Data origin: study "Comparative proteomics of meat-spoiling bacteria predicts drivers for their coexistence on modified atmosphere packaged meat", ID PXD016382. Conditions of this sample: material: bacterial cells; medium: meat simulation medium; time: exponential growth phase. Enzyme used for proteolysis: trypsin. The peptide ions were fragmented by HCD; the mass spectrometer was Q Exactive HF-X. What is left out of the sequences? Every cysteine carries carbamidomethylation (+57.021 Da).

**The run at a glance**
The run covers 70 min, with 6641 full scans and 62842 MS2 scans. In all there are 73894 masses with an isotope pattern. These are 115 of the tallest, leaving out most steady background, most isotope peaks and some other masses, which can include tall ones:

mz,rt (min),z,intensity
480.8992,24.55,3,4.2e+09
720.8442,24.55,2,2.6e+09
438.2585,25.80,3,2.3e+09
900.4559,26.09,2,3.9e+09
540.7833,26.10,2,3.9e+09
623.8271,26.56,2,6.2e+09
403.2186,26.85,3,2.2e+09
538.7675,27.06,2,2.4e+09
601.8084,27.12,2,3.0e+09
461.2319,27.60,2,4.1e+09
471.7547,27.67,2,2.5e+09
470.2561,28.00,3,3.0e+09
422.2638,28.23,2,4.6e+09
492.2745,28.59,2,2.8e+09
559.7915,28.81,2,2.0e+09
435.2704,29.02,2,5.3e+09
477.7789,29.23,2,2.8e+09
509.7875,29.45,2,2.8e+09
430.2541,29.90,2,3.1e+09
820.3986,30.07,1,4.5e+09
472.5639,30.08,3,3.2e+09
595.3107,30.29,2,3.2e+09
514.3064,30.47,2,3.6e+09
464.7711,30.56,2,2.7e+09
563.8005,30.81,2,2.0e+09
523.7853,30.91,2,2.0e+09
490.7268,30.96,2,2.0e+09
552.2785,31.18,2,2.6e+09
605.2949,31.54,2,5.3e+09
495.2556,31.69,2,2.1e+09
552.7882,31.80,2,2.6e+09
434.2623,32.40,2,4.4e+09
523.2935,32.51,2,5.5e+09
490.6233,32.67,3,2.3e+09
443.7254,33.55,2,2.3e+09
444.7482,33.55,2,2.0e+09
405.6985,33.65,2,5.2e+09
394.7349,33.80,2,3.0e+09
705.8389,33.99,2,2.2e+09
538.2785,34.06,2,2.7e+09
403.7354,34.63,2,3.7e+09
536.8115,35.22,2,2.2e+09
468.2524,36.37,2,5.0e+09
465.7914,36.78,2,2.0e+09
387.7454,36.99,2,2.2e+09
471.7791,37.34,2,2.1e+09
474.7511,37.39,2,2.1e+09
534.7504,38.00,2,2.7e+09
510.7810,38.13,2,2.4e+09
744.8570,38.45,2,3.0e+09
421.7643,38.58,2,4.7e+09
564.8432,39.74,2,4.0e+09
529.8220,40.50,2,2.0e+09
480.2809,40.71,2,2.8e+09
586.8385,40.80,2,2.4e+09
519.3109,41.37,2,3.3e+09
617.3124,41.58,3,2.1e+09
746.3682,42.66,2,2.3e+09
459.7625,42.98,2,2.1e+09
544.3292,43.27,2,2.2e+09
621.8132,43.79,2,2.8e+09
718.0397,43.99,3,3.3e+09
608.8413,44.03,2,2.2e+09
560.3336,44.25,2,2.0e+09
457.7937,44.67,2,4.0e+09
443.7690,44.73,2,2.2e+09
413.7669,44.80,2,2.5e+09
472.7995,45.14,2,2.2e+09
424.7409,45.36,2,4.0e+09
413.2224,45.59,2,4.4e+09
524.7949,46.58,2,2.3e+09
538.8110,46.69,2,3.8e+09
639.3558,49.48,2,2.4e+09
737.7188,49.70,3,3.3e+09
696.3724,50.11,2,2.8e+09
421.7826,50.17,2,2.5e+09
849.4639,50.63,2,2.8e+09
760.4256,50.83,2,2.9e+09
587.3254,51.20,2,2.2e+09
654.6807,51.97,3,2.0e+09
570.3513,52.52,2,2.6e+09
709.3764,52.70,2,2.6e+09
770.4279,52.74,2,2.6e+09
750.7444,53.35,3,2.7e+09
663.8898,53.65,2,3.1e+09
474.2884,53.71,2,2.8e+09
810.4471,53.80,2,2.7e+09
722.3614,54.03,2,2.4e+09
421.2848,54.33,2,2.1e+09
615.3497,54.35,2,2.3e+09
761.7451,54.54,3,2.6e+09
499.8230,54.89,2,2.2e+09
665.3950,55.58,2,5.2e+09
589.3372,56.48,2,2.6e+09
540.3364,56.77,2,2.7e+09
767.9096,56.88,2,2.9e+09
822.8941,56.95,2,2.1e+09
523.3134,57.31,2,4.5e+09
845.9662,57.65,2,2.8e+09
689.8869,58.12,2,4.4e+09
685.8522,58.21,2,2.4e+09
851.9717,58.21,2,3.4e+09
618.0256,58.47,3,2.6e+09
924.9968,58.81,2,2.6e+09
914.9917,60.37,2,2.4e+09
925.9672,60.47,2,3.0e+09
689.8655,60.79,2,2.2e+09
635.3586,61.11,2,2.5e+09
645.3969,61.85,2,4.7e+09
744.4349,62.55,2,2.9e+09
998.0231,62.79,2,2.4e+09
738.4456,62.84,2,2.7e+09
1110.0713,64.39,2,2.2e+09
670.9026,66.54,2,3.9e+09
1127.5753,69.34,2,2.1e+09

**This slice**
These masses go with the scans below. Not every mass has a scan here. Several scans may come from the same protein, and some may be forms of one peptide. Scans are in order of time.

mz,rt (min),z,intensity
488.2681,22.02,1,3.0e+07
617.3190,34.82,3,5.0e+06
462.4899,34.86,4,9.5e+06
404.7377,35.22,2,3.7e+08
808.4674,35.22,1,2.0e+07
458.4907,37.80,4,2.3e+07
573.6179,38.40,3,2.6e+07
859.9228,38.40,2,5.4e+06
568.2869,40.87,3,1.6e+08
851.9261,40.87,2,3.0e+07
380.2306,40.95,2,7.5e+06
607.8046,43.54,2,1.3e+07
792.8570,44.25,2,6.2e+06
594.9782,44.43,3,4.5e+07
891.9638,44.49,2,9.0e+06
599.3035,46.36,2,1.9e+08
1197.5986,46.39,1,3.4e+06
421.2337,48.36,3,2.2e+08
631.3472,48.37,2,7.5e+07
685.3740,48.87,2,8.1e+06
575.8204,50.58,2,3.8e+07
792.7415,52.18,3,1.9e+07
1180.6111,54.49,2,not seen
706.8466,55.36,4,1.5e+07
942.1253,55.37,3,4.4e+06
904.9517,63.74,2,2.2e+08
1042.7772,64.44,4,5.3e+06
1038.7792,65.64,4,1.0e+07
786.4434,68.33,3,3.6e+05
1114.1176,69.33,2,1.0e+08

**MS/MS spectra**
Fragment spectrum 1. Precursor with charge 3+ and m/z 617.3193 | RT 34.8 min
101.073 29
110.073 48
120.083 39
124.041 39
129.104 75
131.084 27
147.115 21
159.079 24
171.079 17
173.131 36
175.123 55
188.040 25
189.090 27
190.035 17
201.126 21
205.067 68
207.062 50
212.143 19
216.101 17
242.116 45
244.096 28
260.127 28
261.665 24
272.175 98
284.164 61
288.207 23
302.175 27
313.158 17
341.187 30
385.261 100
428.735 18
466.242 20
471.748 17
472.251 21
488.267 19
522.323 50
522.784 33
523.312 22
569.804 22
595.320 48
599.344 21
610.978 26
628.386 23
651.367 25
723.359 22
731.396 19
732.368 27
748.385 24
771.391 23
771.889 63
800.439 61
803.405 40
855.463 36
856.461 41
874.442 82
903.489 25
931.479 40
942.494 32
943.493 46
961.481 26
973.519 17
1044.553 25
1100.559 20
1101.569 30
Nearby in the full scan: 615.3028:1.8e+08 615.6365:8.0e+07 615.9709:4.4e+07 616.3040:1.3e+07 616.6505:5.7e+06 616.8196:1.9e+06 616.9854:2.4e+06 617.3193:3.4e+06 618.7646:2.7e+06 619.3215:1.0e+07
Proposed peptides:
1. KM[Oxidation]TELQGTSGFEHPIR with an M+3 precursor, strong
Source protein: Glutamyl aminopeptidase (pepA, A0AAW9KAD4)
Ions assigned: imm. Q (101.073), imm. H (110.073), imm. F (120.083), y1 (175.123), b2-CH4SO (212.143), y4++ (261.665), y2 (288.207), y3 (385.261), y8++ (471.748), y8++ isotope (472.251), y4 (522.323), y5 (651.367), y7 (855.463), y7 isotope (856.461), y8 (942.494), y8 isotope (943.493), y10 (1100.559), y10 isotope (1101.569)

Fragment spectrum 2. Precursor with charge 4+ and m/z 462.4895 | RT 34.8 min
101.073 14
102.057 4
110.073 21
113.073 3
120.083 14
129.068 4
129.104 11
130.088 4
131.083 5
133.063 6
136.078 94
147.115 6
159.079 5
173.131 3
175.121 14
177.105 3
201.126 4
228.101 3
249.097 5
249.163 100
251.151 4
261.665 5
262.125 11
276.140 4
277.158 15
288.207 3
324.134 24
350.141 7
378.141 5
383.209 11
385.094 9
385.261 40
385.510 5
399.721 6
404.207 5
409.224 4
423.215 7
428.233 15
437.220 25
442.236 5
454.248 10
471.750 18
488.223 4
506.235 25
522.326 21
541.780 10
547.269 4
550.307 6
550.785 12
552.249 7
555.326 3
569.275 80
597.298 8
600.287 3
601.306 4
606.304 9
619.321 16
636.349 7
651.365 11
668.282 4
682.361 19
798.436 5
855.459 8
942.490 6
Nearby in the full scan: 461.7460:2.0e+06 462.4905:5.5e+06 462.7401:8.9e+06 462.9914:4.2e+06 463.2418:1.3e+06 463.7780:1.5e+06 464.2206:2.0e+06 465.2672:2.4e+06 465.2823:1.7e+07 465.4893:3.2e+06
Proposed peptides:
1. KM[Oxidation]TELQGTSGFEHPIR, very strong
Source protein: Glutamyl aminopeptidase (pepA, A0AAW9KAD4)
Ions assigned: imm. Q (101.073), imm. E (102.057), imm. H (110.073), imm. F (120.083), y1 (175.121), y4++ (261.665), b2 (276.140), y2 (288.207), internal-M[Oxidation]TE (378.141), y3 (385.261), y6++ (399.721), y7++ (428.233), b4-CH4SO (442.236), y8++ (471.750), b4 (506.235), y4 (522.326), y10-H2O++ (541.780), y10++ (550.785), b5-H2O (601.306), y11-NH3++ (606.304), b5 (619.321), y5 (651.365), y6 (798.436), y7 (855.459), y8 (942.490)

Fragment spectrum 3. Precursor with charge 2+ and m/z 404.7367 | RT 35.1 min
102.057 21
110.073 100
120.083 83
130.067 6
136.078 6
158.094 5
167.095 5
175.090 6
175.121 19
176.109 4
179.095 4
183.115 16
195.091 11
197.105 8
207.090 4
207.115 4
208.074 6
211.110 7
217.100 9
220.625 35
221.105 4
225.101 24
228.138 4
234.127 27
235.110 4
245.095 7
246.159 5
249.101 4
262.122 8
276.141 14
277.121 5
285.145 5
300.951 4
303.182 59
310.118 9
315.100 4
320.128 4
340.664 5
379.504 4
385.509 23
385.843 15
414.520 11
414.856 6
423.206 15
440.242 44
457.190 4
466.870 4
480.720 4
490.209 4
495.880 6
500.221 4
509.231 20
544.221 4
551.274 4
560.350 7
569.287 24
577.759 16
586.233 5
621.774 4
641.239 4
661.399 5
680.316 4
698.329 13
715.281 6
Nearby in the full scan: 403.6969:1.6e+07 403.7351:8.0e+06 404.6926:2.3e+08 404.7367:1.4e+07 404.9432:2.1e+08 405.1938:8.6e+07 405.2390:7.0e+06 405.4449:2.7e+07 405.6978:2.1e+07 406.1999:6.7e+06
Proposed peptides:
1. FTLQTAK, strong
Source protein: Glutamyl aminopeptidase (pepA, A0AAW9KAD4)
Ions assigned: imm. F (120.083), y5 (560.350), y6 (661.399)

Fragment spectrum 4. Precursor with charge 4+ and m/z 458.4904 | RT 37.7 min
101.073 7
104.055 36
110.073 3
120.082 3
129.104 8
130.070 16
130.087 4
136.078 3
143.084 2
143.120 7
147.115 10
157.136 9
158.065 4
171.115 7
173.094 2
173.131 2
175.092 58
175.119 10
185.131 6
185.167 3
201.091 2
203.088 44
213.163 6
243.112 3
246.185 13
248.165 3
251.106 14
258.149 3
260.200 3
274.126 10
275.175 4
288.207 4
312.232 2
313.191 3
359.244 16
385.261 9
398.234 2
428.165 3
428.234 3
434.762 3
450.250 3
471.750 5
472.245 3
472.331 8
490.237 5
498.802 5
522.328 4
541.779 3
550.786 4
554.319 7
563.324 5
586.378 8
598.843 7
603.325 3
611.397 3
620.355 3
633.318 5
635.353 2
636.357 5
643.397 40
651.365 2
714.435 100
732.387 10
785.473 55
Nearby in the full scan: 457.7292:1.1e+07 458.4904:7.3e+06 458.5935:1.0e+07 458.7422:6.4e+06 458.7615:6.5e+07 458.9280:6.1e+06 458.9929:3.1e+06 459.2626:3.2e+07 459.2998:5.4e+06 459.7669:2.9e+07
Compared with scan 2, this peptide measures about 16.00 Da lighter. Shared peaks include scan 2's y1, y2, y3, y5, y7++, y8++ and y10++. Moved by the same mass: that scan's b4 to 490.237, b5 to 603.325.
Proposed peptides:
1. KMTELQGTSGFEHPIR, strong
Source protein: Glutamyl aminopeptidase (pepA, A0AAW9KAD4)
Ions assigned: imm. Q (101.073), imm. M (104.055), imm. H (110.073), imm. F (120.082), y1 (175.119), y2 (288.207), y3 (385.261), y7++ (428.234), y8++ (471.750), b4 (490.237), y10-H2O++ (541.779), y10++ (550.786), b5 (603.325), y5 (651.365)

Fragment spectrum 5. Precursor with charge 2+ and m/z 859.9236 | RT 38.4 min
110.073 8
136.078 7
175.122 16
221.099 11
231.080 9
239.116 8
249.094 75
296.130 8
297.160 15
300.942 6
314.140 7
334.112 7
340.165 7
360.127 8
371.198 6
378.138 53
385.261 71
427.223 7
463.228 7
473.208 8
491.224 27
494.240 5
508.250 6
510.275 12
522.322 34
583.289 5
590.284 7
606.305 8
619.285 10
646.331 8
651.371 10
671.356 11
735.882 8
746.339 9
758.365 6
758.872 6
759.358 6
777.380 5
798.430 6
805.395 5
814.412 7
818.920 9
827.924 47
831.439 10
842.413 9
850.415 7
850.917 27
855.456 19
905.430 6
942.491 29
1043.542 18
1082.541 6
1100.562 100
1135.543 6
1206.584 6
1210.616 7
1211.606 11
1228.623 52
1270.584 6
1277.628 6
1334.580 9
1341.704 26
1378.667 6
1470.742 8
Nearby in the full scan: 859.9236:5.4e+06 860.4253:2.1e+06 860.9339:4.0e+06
Compared with scan 2, the neutral mass is about 128.10 Da lighter. Shared peaks include scan 2's y1, y3, y4, y5, y6, y7 and y8. Moved by the same mass: that scan's b4 to 378.138 (b3 here), b5 to 491.224 (b4 here).
Proposed peptides:
1. M[Oxidation]TELQGTSGFEHPIR, very strong
Source protein: Glutamyl aminopeptidase (pepA, A0AAW9KAD4)
Ions assigned: imm. H (110.073), y1 (175.122), a2 (221.099), b2-H2O (231.080), b2 (249.094), b3-CH4SO (314.140), b3-H2O (360.127), internal-ELQ (371.198), b3 (378.138), y3 (385.261), b4-CH4SO (427.223), a4 (463.228), b4-H2O (473.208), b4 (491.224), y4 (522.322), y11-NH3++ (606.305), b5 (619.285), y5 (651.371), y12++ (671.356), y13++ (735.882), y6 (798.430), precursor-CH4SO++ (827.924), precursor-H2O++ (850.917), y7 (855.456), y8 (942.491), y9 (1043.542), y10-H2O (1082.541), y10 (1100.562), y11-H2O (1210.616), y11-NH3 (1211.606), y11 (1228.623), b12-CH4SO (1270.584), b12 (1334.580), y12 (1341.704), y13 (1470.742)

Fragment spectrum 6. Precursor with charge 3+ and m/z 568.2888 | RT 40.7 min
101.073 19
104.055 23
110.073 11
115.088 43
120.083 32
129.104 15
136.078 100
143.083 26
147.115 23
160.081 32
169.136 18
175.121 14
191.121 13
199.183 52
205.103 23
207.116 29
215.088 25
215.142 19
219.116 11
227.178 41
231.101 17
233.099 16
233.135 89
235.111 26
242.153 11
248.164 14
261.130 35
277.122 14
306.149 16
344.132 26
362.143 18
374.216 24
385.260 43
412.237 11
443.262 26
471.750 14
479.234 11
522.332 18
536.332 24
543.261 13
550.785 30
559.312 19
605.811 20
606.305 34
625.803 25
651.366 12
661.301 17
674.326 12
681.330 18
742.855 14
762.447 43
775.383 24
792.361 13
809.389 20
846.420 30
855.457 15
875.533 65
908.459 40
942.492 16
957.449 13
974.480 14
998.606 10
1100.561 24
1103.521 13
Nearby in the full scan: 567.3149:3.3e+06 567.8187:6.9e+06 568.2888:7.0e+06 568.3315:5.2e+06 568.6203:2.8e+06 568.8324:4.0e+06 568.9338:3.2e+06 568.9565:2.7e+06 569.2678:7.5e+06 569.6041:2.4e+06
Against scan 5, the neutral mass is about 15.99 Da lighter. The peaks in common include that scan's y1, y3, y5, y7, y8 and y10. Moved by the same mass: scan 5's b2 to 233.099, b3 to 362.143.
Proposed peptides:
1. MTELQGTSGFEHPIR, very strong
Source protein: Glutamyl aminopeptidase (pepA, A0AAW9KAD4)
Ions assigned: imm. Q (101.073), imm. M (104.055), imm. H (110.073), imm. F (120.083), y1 (175.121), a2 (205.103), b2-H2O (215.088), b2 (233.099), b3-H2O (344.132), b3 (362.143), y3 (385.260), y8++ (471.750), y10++ (550.785), y11-H2O++ (605.811), y11-NH3++ (606.305), y5 (651.366), y7 (855.457), y8 (942.492), y10 (1100.561)

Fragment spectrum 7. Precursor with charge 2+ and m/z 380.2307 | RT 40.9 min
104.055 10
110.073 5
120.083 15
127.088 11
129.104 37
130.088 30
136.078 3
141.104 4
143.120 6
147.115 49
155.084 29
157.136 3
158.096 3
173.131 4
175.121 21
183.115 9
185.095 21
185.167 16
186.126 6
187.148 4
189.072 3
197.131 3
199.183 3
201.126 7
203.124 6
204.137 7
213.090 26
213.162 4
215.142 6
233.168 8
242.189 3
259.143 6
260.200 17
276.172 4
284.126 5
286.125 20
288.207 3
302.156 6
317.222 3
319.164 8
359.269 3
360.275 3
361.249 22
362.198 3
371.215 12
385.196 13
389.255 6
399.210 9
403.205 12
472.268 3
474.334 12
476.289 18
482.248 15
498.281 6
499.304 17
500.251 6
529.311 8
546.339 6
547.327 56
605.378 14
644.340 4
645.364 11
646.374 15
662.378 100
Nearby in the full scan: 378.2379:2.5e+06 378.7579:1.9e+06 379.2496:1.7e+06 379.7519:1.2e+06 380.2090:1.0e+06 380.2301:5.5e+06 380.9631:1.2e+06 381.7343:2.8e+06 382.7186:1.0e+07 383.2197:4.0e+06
Proposed peptides:
1. PGMITLK, very strong
Source protein: Glutamyl aminopeptidase (pepA, A0AAW9KAD4)
Ions assigned: imm. M (104.055), a2 (127.088), y1-H2O (129.104), y1-NH3 (130.088), y1 (147.115), b2 (155.084), internal-IT-CO (187.148), internal-GM (189.072), internal-IT-H2O (197.131), internal-IT (215.142), y2-H2O (242.189), y2 (260.200), b3 (286.125), internal-GMI (302.156), y3 (361.249), a4 (371.215), b4 (399.210), internal-GMIT (403.205), y4 (474.334), b5-H2O (482.248), y5 (605.378)

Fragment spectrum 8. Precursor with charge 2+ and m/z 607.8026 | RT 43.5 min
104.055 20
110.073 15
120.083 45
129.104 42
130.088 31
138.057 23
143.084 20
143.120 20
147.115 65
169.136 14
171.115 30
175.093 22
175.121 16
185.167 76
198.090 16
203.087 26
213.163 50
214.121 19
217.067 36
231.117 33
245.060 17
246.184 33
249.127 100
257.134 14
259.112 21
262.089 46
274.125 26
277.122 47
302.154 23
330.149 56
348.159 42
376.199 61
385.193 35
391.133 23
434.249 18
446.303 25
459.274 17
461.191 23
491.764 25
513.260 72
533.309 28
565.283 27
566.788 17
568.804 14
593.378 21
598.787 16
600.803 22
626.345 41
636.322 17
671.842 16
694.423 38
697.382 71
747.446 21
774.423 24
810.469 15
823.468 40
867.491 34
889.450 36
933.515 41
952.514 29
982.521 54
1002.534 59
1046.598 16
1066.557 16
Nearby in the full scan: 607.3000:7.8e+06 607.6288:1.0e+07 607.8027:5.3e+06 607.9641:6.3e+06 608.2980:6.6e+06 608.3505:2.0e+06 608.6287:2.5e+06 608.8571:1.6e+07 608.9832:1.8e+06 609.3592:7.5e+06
Proposed peptides:
1. M[Oxidation]NEETFSLVK with an M+1 precursor, very strong
Source protein: Glutamyl aminopeptidase (pepA, A0AAW9KAD4)
Ions assigned: imm. M (104.055), imm. F (120.083), y1-H2O (129.104), y1-NH3 (130.088), y1 (147.115), b2-CH4SO (198.090), b2-NH3 (245.060), y2 (246.184), b2 (262.089), b3 (391.133), y4 (446.303), y5 (593.378), precursor-NH3++ (598.787), y6 (694.423), y7 (823.468), y8 (952.514), y9 (1066.557)

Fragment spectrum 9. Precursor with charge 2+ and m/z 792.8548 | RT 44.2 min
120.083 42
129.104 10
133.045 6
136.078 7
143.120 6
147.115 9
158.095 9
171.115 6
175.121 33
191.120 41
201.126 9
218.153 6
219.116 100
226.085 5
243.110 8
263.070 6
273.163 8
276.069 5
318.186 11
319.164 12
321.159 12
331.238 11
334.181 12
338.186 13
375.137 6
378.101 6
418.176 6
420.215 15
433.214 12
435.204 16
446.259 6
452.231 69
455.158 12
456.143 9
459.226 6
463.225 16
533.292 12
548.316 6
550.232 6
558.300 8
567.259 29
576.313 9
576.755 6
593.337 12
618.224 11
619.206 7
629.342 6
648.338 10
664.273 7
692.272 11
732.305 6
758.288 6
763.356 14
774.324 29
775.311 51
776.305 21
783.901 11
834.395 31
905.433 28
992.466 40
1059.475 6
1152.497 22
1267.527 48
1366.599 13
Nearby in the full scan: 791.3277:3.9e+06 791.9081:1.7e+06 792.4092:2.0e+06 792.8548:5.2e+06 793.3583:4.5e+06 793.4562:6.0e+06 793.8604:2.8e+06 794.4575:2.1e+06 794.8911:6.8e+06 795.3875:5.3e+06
Proposed peptides:
1. FAVDCSAADDLTGDK, very strong
Source protein: Glutamyl aminopeptidase (pepA, A0AAW9KAD4)
Ions assigned: imm. F (120.083), y1-H2O (129.104), imm. C(cam) (133.045), internal-AV-CO (143.120), y1 (147.115), internal-AV (171.115), a2 (191.120), b2 (219.116), internal-DC (276.069), b3 (318.186), y3 (319.164), internal-VDC (375.137), y4 (420.215), b4 (433.214), y11++ (576.755), y7 (763.356), y8 (834.395), y9 (905.433), y10 (992.466), y11 (1152.497), y12 (1267.527), y13 (1366.599)

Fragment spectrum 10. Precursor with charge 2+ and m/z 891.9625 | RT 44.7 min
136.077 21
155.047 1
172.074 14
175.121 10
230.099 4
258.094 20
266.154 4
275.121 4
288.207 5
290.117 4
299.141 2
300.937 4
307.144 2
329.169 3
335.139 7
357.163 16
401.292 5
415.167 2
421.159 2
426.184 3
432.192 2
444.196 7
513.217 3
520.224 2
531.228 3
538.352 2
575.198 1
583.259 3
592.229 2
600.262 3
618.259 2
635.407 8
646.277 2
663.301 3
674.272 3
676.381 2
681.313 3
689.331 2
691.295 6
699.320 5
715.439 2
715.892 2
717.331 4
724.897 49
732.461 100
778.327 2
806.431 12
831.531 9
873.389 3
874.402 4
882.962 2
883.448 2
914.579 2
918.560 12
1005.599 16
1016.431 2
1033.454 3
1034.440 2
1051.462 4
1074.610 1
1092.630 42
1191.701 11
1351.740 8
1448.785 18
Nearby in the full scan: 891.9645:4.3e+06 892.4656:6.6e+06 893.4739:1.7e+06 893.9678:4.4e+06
Proposed peptides:
1. GNYPCVSSSVPPHLLR, very strong
Source protein: Glutamyl aminopeptidase (pepA, A0AAW9KAD4)
Ions assigned: imm. Y (136.077), b2-NH3 (155.047), b2 (172.074), y1 (175.121), internal-PC-CO (230.099), internal-PC (258.094), y2 (288.207), a3 (307.144), b3 (335.139), internal-PCV (357.163), y3 (401.292), b4-NH3 (415.167), internal-YPC (421.159), b4 (432.192), internal-PCVS (444.196), internal-PCVSS (531.228), y4 (538.352), b5-NH3 (575.198), b5 (592.229), internal-PCVSSS (618.259), y5 (635.407), a6 (663.301), b6-NH3 (674.272), b6 (691.295), y6-NH3 (715.439), y13-H2O++ (715.892), y13++ (724.897), y6 (732.461), b7 (778.327), y14++ (806.431), y7 (831.531), precursor-H2O++ (882.962), precursor-NH3++ (883.448), y8 (918.560), y9 (1005.599), b10-H2O (1033.454), b10-NH3 (1034.440), b10 (1051.462), y10-H2O (1074.610), y10 (1092.630), y11 (1191.701), y12 (1351.740), y13 (1448.785)

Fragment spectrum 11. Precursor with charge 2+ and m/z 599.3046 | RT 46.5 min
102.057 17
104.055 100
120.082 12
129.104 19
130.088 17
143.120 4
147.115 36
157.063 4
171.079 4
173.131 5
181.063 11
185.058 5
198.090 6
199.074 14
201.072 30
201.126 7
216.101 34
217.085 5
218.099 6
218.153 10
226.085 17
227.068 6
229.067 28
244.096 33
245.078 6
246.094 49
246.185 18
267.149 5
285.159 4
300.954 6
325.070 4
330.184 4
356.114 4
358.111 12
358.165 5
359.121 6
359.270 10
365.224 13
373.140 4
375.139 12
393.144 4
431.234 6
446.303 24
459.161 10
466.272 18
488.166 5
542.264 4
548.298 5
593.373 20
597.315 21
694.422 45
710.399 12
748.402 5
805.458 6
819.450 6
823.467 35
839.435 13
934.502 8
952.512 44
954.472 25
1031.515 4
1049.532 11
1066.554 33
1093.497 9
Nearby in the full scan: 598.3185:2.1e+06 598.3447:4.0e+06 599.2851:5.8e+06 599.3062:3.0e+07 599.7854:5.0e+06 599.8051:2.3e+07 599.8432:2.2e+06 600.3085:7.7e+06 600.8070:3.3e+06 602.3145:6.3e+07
Proposed peptides:
1. MNEETFSLVK, very strong
Source protein: Glutamyl aminopeptidase (pepA, A0AAW9KAD4)
Ions assigned: imm. E (102.057), imm. M (104.055), imm. F (120.082), y1-H2O (129.104), y1-NH3 (130.088), y1 (147.115), internal-SL-CO (173.131), internal-SL (201.126), internal-NE-CO (216.101), a2 (218.099), internal-NE-H2O (226.085), b2-NH3 (229.067), internal-NE (244.096), b2 (246.094), y2 (246.185), b3-NH3 (358.111), y3 (359.270), internal-NEE (373.140), b3 (375.139), y4 (446.303), y5 (593.373), y6 (694.422), y7-H2O (805.458), y7 (823.467), y8-H2O (934.502), y8 (952.512), y9-NH3 (1049.532), y9 (1066.554)

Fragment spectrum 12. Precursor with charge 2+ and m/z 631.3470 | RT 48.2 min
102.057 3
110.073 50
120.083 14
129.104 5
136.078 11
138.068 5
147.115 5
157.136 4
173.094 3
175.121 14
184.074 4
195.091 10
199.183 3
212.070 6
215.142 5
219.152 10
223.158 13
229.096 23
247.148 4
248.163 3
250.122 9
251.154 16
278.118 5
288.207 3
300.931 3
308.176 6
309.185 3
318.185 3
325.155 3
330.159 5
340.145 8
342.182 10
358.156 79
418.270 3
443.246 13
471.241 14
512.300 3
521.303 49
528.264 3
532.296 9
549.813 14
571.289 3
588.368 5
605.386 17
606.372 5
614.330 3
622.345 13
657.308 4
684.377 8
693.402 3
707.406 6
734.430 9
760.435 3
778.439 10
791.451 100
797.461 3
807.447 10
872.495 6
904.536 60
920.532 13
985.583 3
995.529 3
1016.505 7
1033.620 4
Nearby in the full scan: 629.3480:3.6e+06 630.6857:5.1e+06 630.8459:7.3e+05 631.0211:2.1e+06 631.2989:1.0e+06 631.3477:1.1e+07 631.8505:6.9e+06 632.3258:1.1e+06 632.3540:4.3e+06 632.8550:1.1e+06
Proposed peptides:
1. YGHLGEGFLLR, very strong
Source protein: Glutamyl aminopeptidase (pepA, A0AAW9KAD4)
Ions assigned: imm. E (102.057), imm. H (110.073), imm. F (120.083), imm. Y (136.078), y1 (175.121), internal-GH (195.091), internal-HL-CO (223.158), internal-HL (251.154), y2 (288.207), internal-GHL (308.176), internal-GFL (318.185), a3 (330.159), b3-H2O (340.145), b3 (358.156), a4 (443.246), b4 (471.241), y9-H2O++ (512.300), y9++ (521.303), b5 (528.264), y10++ (549.813), y5 (605.386), precursor-H2O++ (622.345), b6 (657.308), y6 (734.430), y7 (791.451), y8 (904.536)

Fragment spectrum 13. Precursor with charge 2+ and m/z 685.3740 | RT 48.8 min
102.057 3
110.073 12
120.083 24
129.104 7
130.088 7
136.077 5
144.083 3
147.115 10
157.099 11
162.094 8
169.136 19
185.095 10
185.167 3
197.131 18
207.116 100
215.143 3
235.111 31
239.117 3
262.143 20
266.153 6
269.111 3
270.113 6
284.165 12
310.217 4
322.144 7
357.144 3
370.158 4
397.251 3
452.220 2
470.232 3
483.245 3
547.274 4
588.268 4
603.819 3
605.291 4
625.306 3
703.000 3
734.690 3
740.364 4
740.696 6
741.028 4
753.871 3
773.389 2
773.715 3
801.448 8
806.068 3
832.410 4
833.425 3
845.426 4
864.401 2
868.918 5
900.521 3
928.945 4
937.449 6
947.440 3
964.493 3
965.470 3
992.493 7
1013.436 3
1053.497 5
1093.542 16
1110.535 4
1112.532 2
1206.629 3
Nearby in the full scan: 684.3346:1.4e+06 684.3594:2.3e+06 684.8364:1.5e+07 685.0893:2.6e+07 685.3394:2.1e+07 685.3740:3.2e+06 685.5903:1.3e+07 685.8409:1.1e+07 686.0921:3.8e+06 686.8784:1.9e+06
Proposed peptides:
1. PGDSIVPDVETIK, strong
Source protein: Glutamyl aminopeptidase (pepA, A0AAW9KAD4)
Ions assigned: imm. E (102.057), y1-H2O (129.104), y1-NH3 (130.088), y1 (147.115), b3 (270.113), b4 (357.144), b5-H2O (452.220), b5 (470.232), y7 (801.448), y8 (900.521)

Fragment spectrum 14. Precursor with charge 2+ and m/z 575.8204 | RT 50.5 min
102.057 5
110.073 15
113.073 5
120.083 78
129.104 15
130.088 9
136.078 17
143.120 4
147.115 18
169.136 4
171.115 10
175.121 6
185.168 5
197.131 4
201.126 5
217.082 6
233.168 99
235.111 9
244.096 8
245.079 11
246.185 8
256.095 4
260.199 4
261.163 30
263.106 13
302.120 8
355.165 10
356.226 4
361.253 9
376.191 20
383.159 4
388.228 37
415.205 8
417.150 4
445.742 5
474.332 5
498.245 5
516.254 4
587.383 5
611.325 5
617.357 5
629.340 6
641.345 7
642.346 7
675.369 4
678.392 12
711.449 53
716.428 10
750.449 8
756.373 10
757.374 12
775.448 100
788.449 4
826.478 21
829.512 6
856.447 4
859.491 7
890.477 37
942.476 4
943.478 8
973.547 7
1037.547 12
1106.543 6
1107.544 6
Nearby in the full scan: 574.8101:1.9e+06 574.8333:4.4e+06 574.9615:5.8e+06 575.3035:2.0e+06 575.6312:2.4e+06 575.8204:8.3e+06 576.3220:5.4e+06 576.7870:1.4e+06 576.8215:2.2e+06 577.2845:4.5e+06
Against scan 7, this peptide measures about 391.18 Da heavier. The peaks in common include that scan's y1, y2, y3 and y4.
Proposed peptides:
1. IFDPGM[Oxidation]ITLK, very strong
Source protein: Glutamyl aminopeptidase (pepA, A0AAW9KAD4)
Ions assigned: imm. F (120.083), y1-H2O (129.104), y1-NH3 (130.088), y1 (147.115), a2 (233.168), internal-FD-CO (235.111), y2 (260.199), b2 (261.163), internal-FD (263.106), internal-PGM[Oxidation] (302.120), y7-CH4SO++ (356.226), y3 (361.253), b3 (376.191), y7++ (388.228), internal-PGM[Oxidation]I (415.205), internal-DPGM[Oxidation] (417.150), y8++ (445.742), y4 (474.332), internal-PGM[Oxidation]IT (516.254), internal-PGM[Oxidation]ITL (629.340), y6 (678.392), y7-CH4SO (711.449), y7 (775.448), y8-CH4SO (826.478), y8 (890.477), y9-CH4SO (973.547), y9 (1037.547)

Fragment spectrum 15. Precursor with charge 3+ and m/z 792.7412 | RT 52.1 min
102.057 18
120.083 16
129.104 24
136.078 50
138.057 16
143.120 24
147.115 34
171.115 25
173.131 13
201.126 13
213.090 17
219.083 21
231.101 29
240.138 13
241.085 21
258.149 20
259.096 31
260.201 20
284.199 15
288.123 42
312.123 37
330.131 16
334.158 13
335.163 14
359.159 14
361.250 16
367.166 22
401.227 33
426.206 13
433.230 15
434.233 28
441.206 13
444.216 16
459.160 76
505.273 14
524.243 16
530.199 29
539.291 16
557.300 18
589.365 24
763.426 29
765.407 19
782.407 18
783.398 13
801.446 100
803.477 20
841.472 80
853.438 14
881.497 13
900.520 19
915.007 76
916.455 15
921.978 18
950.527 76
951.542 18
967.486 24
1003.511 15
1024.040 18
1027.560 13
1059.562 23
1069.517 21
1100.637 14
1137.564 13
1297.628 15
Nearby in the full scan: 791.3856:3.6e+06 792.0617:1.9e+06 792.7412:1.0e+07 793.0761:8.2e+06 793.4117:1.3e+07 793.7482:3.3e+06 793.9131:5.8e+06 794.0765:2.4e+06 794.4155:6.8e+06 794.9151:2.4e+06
Relative to scan 13, the neutral mass is about 1006.47 Da heavier. The peaks in common include scan 13's y1, y7 and y8.
Proposed peptides:
1. EEAM[Oxidation]AFGVRPGDSIVPDVETIK, very strong
Source protein: Glutamyl aminopeptidase (pepA, A0AAW9KAD4)
Ions assigned: a1 (102.057), imm. F (120.083), y1-H2O (129.104), y1 (147.115), internal-SI-CO (173.131), internal-SI (201.126), internal-PD (213.090), internal-AM[Oxidation] (219.083), a2 (231.101), b2-H2O (241.085), b2 (259.096), y2 (260.201), b3-H2O (312.123), b3 (330.131), y3 (361.250), y7++ (401.227), internal-PDVE (441.206), b4-H2O (459.160), b5-H2O (530.199), y5 (589.365), y14++ (763.426), y7 (801.446), y16++ (841.472), y8 (900.520), y17++ (915.007), y18++ (950.527), y19++ (1024.040), y20-CH4SO++ (1027.560), y20++ (1059.562), y10 (1100.637)

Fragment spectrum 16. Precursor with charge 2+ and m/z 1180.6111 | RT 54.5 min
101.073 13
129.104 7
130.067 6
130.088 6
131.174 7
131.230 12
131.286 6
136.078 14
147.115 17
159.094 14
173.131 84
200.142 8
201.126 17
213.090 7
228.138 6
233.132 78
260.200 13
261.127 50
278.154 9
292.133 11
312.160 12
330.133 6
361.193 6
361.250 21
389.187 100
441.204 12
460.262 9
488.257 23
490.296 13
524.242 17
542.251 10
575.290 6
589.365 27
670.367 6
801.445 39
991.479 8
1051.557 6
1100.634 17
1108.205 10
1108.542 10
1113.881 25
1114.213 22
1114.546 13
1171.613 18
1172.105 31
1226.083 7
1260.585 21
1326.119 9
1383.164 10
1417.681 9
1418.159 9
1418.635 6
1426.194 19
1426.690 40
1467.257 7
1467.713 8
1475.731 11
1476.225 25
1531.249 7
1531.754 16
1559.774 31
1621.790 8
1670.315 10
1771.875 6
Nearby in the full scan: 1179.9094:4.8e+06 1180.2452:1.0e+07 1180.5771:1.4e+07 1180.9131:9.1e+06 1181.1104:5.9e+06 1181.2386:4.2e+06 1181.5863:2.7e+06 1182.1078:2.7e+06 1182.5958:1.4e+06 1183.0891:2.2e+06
Relative to scan 15, this peptide measures about 15.99 Da lighter. Recurring here: that scan's b3, y1, y2, y3, y5, y7 and y10. Moved by the same mass, divided by the ion's charge: that scan's y20++ to 1051.557.
Proposed peptides:
1. EEAMAFGVRPGDSIVPDVETIK, strong
Source protein: Glutamyl aminopeptidase (pepA, A0AAW9KAD4)
Ions assigned: y1-H2O (129.104), y1-NH3 (130.088), y1 (147.115), y2 (260.200), internal-VPD (312.160), b3 (330.133), y3 (361.250), internal-PDVE (441.204), y4 (490.296), internal-PDVET (542.251), y5 (589.365), y7 (801.445), b9 (991.479), y20++ (1051.557), y10 (1100.634), precursor-H2O++ (1171.613), precursor-NH3++ (1172.105), b12 (1260.585), b15 (1559.774)

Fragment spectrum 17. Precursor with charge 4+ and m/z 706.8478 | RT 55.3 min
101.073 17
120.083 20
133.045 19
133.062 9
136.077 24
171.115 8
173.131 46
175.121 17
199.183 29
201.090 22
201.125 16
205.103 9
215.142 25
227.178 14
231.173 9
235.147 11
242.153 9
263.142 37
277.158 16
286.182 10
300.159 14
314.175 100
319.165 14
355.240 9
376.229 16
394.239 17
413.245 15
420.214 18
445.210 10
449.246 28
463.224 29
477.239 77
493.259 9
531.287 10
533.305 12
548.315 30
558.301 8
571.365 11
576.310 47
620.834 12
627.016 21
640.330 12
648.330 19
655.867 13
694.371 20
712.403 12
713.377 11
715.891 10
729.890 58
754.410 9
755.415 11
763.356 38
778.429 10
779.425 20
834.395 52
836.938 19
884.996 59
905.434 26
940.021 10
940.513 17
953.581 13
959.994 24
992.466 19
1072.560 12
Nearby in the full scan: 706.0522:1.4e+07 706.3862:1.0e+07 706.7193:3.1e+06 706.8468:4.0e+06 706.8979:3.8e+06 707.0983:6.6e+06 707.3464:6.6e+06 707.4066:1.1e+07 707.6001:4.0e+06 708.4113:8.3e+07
Relative to scan 9, this peptide measures about 1239.67 Da heavier. Shared peaks include scan 9's y3, y4, y7, y8, y9 and y10.
Proposed peptides:
1. GAVHQFKPDLFFAVDCSAADDLTGDK, very strong
Source protein: Glutamyl aminopeptidase (pepA, A0AAW9KAD4)
Ions assigned: a2 (101.073), imm. F (120.083), imm. C(cam) (133.045), y3 (319.165), y4 (420.214), b5 (493.259), y5 (533.305), b15+++ (558.301), b11++ (620.834), b6 (640.330), y6 (648.330), b12++ (694.371), b13++ (729.890), y7 (763.356), b14++ (779.425), y8 (834.395), b15++ (836.938), y9 (905.434), y10 (992.466)

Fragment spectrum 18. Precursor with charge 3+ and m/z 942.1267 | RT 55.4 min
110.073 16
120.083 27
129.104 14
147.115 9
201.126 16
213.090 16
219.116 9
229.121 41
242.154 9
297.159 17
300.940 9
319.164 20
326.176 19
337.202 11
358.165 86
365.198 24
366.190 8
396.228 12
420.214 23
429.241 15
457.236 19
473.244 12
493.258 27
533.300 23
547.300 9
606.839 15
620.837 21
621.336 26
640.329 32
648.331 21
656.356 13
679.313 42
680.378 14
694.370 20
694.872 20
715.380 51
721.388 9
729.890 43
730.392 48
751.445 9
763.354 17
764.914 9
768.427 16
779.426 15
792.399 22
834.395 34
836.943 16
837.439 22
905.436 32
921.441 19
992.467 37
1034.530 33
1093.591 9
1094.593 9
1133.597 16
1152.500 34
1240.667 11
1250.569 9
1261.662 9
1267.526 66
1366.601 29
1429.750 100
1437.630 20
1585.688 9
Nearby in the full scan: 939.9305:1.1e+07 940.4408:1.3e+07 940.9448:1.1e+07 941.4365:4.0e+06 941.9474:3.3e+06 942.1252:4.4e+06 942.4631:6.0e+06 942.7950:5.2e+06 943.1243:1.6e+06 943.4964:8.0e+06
Same neutral mass as scan 17, at another charge and at about the same time. Shared peaks include that scan's y3, y4, y5, y6, y7, y8, y9 and y10.
Proposed peptides:
1. GAVHQFKPDLFFAVDCSAADDLTGDK, very strong
Source protein: Glutamyl aminopeptidase (pepA, A0AAW9KAD4)
Ions assigned: imm. H (110.073), imm. F (120.083), y1-H2O (129.104), y1 (147.115), internal-DL-CO (201.126), internal-PD (213.090), internal-FA (219.116), internal-DL (229.121), y3 (319.164), internal-PDL (326.176), a4 (337.202), b4 (365.198), y4 (420.214), internal-PDLF (473.244), b5 (493.258), y5 (533.300), b10++ (547.300), b11++ (620.837), b11++ isotope (621.336), b6 (640.329), y6 (648.331), b12++ (694.370), b12++ isotope (694.872), b13++ (729.890), b13++ isotope (730.392), y7 (763.354), b7 (768.427), b14++ (779.426), y8 (834.395), b15++ (836.943), b15++ isotope (837.439), y9 (905.436), y10 (992.467), b10 (1093.591), b10 isotope (1094.593), y11 (1152.500), b11 (1240.667), y12 (1267.526), y13 (1366.601), y14 (1437.630)

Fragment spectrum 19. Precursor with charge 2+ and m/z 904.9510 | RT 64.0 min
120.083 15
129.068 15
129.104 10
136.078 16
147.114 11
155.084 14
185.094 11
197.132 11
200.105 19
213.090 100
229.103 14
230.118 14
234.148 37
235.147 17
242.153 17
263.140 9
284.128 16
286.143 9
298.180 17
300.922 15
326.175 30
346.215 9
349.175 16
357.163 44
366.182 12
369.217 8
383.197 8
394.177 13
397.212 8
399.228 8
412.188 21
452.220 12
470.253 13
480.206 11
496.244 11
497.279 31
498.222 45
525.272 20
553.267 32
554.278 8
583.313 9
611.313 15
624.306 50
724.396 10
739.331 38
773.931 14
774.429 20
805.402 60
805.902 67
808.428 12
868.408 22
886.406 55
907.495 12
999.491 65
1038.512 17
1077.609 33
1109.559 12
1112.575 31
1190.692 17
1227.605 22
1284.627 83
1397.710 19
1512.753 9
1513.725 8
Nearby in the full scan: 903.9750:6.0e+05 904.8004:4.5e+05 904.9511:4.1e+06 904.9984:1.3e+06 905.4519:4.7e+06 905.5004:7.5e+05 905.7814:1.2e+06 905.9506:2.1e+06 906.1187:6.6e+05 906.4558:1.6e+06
Proposed peptides:
1. AGAPDIGDILFDAGFDSK, very strong
Source protein: Glutamyl aminopeptidase (pepA, A0AAW9KAD4)
Ions assigned: imm. F (120.083), b2 (129.068), y1-H2O (129.104), y1 (147.114), internal-PD-CO (185.094), b3 (200.105), internal-PD (213.090), y2 (234.148), internal-APD (284.128), internal-DIG (286.143), internal-PDI (326.175), y3 (349.175), internal-PDIG (383.197), b5-H2O (394.177), internal-APDI (397.212), internal-IGDI (399.228), b5 (412.188), y4 (496.244), a6 (497.279), internal-PDIGD (498.222), b6 (525.272), y5 (553.267), internal-PDIGDI (611.313), y6 (624.306), y7 (739.331), y15++ (805.402), y15++ isotope (805.902), y8 (886.406), y9 (999.491), y10 (1112.575), y11 (1227.605), y12 (1284.627), y13 (1397.710), y14 (1512.753)
Probably co-isolated: VYPMQIGLVYDALAAGK (2+), giving b2 (263.140), y4 (346.215), y8 (808.428), y9 (907.495), y11 (1077.609), y12 (1190.692)

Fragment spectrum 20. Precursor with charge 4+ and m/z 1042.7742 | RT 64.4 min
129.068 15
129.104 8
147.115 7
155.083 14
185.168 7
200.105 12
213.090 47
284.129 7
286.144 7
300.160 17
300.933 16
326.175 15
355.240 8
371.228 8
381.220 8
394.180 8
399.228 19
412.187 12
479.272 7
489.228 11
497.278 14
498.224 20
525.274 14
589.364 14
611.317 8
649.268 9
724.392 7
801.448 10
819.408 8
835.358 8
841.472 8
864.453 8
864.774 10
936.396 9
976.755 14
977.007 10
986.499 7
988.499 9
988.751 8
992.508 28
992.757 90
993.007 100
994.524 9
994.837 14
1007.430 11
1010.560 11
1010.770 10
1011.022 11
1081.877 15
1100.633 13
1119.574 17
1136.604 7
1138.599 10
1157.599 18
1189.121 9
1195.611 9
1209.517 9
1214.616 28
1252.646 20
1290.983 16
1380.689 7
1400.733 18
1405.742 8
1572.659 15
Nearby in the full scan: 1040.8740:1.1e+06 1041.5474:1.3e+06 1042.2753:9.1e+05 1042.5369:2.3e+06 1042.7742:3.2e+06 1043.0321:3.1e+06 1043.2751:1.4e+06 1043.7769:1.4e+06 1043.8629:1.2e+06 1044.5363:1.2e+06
Proposed peptides:
1. AGAPDIGDILFDAGFDSKEEAM[Oxidation]AFGVRPGDSIVPDVETIK with an M+2 precursor, strong
Source protein: Glutamyl aminopeptidase (pepA, A0AAW9KAD4)
Ions assigned: b2 (129.068), y1-H2O (129.104), y1 (147.115), b3 (200.105), b5-H2O (394.180), b5 (412.187), a6 (497.278), b6 (525.274), y5 (589.364), y7 (801.448), y16++ (841.472), y24+++ (864.453), y37++++ (992.508), y37++++ isotope (992.757), y37++++ 2nd isotope (993.007), y30+++ (1081.877), y10 (1100.633), y31+++ (1119.574), y33+++ (1195.611), y34+++ (1214.616), y23++ (1252.646)

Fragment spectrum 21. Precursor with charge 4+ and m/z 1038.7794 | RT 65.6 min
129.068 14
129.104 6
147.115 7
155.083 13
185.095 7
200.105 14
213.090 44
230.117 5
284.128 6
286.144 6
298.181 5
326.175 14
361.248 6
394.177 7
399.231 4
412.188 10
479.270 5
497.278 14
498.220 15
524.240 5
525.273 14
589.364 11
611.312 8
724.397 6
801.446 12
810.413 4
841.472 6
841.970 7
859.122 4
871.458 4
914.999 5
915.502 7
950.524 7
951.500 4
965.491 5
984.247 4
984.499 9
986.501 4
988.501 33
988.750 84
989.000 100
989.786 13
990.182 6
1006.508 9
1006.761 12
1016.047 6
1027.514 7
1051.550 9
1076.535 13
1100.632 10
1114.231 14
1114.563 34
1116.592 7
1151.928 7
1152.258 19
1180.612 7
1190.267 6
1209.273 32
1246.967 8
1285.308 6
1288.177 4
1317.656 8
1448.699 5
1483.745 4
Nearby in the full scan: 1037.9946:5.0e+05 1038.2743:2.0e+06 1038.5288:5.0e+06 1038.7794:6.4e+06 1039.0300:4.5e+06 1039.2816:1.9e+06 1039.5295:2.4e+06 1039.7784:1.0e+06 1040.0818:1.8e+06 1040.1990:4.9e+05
Proposed peptides:
1. AGAPDIGDILFDAGFDSKEEAMAFGVRPGDSIVPDVETIK with an M+2 precursor, very strong
Source protein: Glutamyl aminopeptidase (pepA, A0AAW9KAD4)
Ions assigned: b2 (129.068), y1-H2O (129.104), y1 (147.115), b3 (200.105), internal-APD (284.128), internal-DIG (286.144), internal-PDI (326.175), y3 (361.248), b5-H2O (394.177), internal-IGDI (399.231), b5 (412.188), a6 (497.278), b6 (525.273), y5 (589.364), internal-PDIGDI (611.312), y7 (801.446), b9 (810.413), y16++ (841.472), y16++ isotope (841.970), y24+++ (859.122), y17++ (914.999), y17++ isotope (915.502), y18++ (950.524), y27+++ (965.491), y37++++ (988.501), y37++++ isotope (988.750), y37++++ 2nd isotope (989.000), y19++ (1016.047), y29+++ (1027.514), y30+++ (1076.535), y10 (1100.632), y31+++ (1114.231), y31+++ isotope (1114.563), y32+++ (1151.928), y32+++ isotope (1152.258), y22++ (1180.612), y33+++ (1190.267), y34+++ (1209.273), y35+++ (1246.967), y36+++ (1285.308), y24++ (1288.177), y37+++ (1317.656)

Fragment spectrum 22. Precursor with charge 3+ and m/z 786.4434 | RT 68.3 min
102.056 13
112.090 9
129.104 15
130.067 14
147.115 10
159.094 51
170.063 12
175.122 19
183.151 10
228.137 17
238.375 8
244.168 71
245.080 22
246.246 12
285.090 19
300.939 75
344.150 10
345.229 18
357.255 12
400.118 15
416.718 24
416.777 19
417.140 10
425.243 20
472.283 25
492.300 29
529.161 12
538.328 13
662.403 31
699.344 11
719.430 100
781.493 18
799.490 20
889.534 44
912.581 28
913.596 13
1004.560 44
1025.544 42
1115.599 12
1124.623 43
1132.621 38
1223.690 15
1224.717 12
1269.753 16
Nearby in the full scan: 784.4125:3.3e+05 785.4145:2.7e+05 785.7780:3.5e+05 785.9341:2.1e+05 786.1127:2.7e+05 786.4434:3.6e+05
Proposed peptides:
1. KEITPLVDEVVQDGLGGIFGIR with an M+2 precursor, moderate
2. KELTPLVDEVVQDGLGGIFGIR with an M+2 precursor, very weak
Leucine and isoleucine cannot be told apart here.
Source protein: Glutamyl aminopeptidase (pepA, A0AAW9KAD4)
Ions assigned (top candidate): imm. E (102.056), y1 (175.122), internal-VQ (228.137), internal-DE (245.080), internal-VDE (344.150), y3 (345.229), internal-PLVD (425.243), b4 (472.283), y4 (492.300), y6 (662.403), y7 (719.430), b7 (781.493), y9 (889.534), y10 (1004.560), b9 (1025.544), y11-NH3 (1115.599), b10 (1124.623), y11 (1132.621), b11 (1223.690)

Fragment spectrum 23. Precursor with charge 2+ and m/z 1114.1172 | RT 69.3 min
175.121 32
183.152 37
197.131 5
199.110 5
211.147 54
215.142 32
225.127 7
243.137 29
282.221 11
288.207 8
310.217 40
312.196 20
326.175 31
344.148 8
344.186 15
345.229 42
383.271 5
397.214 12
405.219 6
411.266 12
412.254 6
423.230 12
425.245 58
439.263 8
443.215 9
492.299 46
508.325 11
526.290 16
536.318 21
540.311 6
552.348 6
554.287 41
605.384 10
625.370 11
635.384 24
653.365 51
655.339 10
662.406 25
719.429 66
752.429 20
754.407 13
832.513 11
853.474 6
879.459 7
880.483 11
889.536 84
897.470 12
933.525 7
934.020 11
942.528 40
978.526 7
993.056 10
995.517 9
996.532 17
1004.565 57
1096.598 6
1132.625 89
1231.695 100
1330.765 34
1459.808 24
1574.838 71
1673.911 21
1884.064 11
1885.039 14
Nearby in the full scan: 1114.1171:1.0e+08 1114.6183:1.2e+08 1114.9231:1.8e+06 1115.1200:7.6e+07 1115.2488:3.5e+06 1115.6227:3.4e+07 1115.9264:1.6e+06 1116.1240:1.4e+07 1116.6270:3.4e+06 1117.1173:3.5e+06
Proposed peptides:
1. ELTPLVDEVVQDGLGGIFGIR, weak
2. EITPLVDEVVQDGLGGIFGIR, weak
Leucine and isoleucine cannot be told apart here.
Source protein: Glutamyl aminopeptidase (pepA, A0AAW9KAD4)
Ions assigned (top candidate): y1 (175.121), internal-PL-CO (183.152), internal-TP (199.110), internal-PL (211.147), a2 (215.142), b2-H2O (225.127), b2 (243.137), y2 (288.207), internal-PLV (310.217), internal-LTP (312.196), b3-H2O (326.175), internal-VDE (344.148), b3 (344.186), y3 (345.229), internal-TPLV (411.266), b4-H2O (423.230), internal-PLVD (425.245), y4 (492.299), b5-H2O (536.318), internal-PLVDE (554.287), y5 (605.384), b6-H2O (635.384), y6 (662.406), y7 (719.429), y8 (832.513), b8-H2O (879.459), y9 (889.536), b8 (897.470), y18-H2O++ (933.525), y18-NH3++ (934.020), y18++ (942.528), b9-H2O (978.526), y19++ (993.056), b9 (996.532), y10 (1004.565), y11 (1132.625), y12 (1231.695), y13 (1330.765), y14 (1459.808), y15 (1574.838), y16 (1673.911)

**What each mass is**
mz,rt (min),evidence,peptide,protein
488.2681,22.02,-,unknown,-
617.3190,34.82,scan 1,KM[Oxidation]TELQGTSGFEHPIR with an M+3 precursor,pepA
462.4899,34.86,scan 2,KM[Oxidation]TELQGTSGFEHPIR,pepA
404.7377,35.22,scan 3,FTLQTAK,pepA
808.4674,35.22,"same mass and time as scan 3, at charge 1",FTLQTAK,pepA
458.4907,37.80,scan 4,KMTELQGTSGFEHPIR,pepA
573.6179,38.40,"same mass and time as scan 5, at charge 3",M[Oxidation]TELQGTSGFEHPIR,pepA
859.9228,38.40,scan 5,M[Oxidation]TELQGTSGFEHPIR,pepA
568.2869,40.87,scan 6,MTELQGTSGFEHPIR,pepA
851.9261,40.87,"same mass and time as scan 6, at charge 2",MTELQGTSGFEHPIR,pepA
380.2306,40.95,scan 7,PGMITLK,pepA
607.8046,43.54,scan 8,M[Oxidation]NEETFSLVK with an M+1 precursor,pepA
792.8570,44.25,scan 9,FAVDCSAADDLTGDK,pepA
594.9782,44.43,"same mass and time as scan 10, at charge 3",GNYPCVSSSVPPHLLR,pepA
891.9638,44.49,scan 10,GNYPCVSSSVPPHLLR,pepA
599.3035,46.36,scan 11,MNEETFSLVK,pepA
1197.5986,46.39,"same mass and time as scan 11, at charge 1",MNEETFSLVK,pepA
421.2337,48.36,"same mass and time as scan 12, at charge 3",YGHLGEGFLLR,pepA
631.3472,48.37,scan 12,YGHLGEGFLLR,pepA
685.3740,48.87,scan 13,PGDSIVPDVETIK,pepA
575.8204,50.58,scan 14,IFDPGM[Oxidation]ITLK,pepA
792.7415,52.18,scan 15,EEAM[Oxidation]AFGVRPGDSIVPDVETIK,pepA
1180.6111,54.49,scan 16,EEAMAFGVRPGDSIVPDVETIK,pepA
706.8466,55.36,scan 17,GAVHQFKPDLFFAVDCSAADDLTGDK,pepA
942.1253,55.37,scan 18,GAVHQFKPDLFFAVDCSAADDLTGDK,pepA
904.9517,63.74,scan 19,AGAPDIGDILFDAGFDSK,pepA
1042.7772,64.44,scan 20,AGAPDIGDILFDAGFDSKEEAM[Oxidation]AFGVRPGDSIVPDVETIK with an M+2 precursor,pepA
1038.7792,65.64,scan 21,AGAPDIGDILFDAGFDSKEEAMAFGVRPGDSIVPDVETIK with an M+2 precursor,pepA
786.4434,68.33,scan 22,KEITPLVDEVVQDGLGGIFGIR with an M+2 precursor (I or L uncertain),pepA
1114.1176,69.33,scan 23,ELTPLVDEVVQDGLGGIFGIR (I or L uncertain),pepA

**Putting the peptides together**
- Scans 1, 2, 3, 4, 5, 6, 7, 8, 9, 10, 11, 12, 13, 14, 15, 16, 17, 18, 19, 20, 21, 22 and 23: 16 peptides of Glutamyl aminopeptidase (pepA, A0AAW9KAD4). These scans cover residues 1-26, 31-52, 102-124, 130-169, 223-248 and 251-271 of its 359 residues.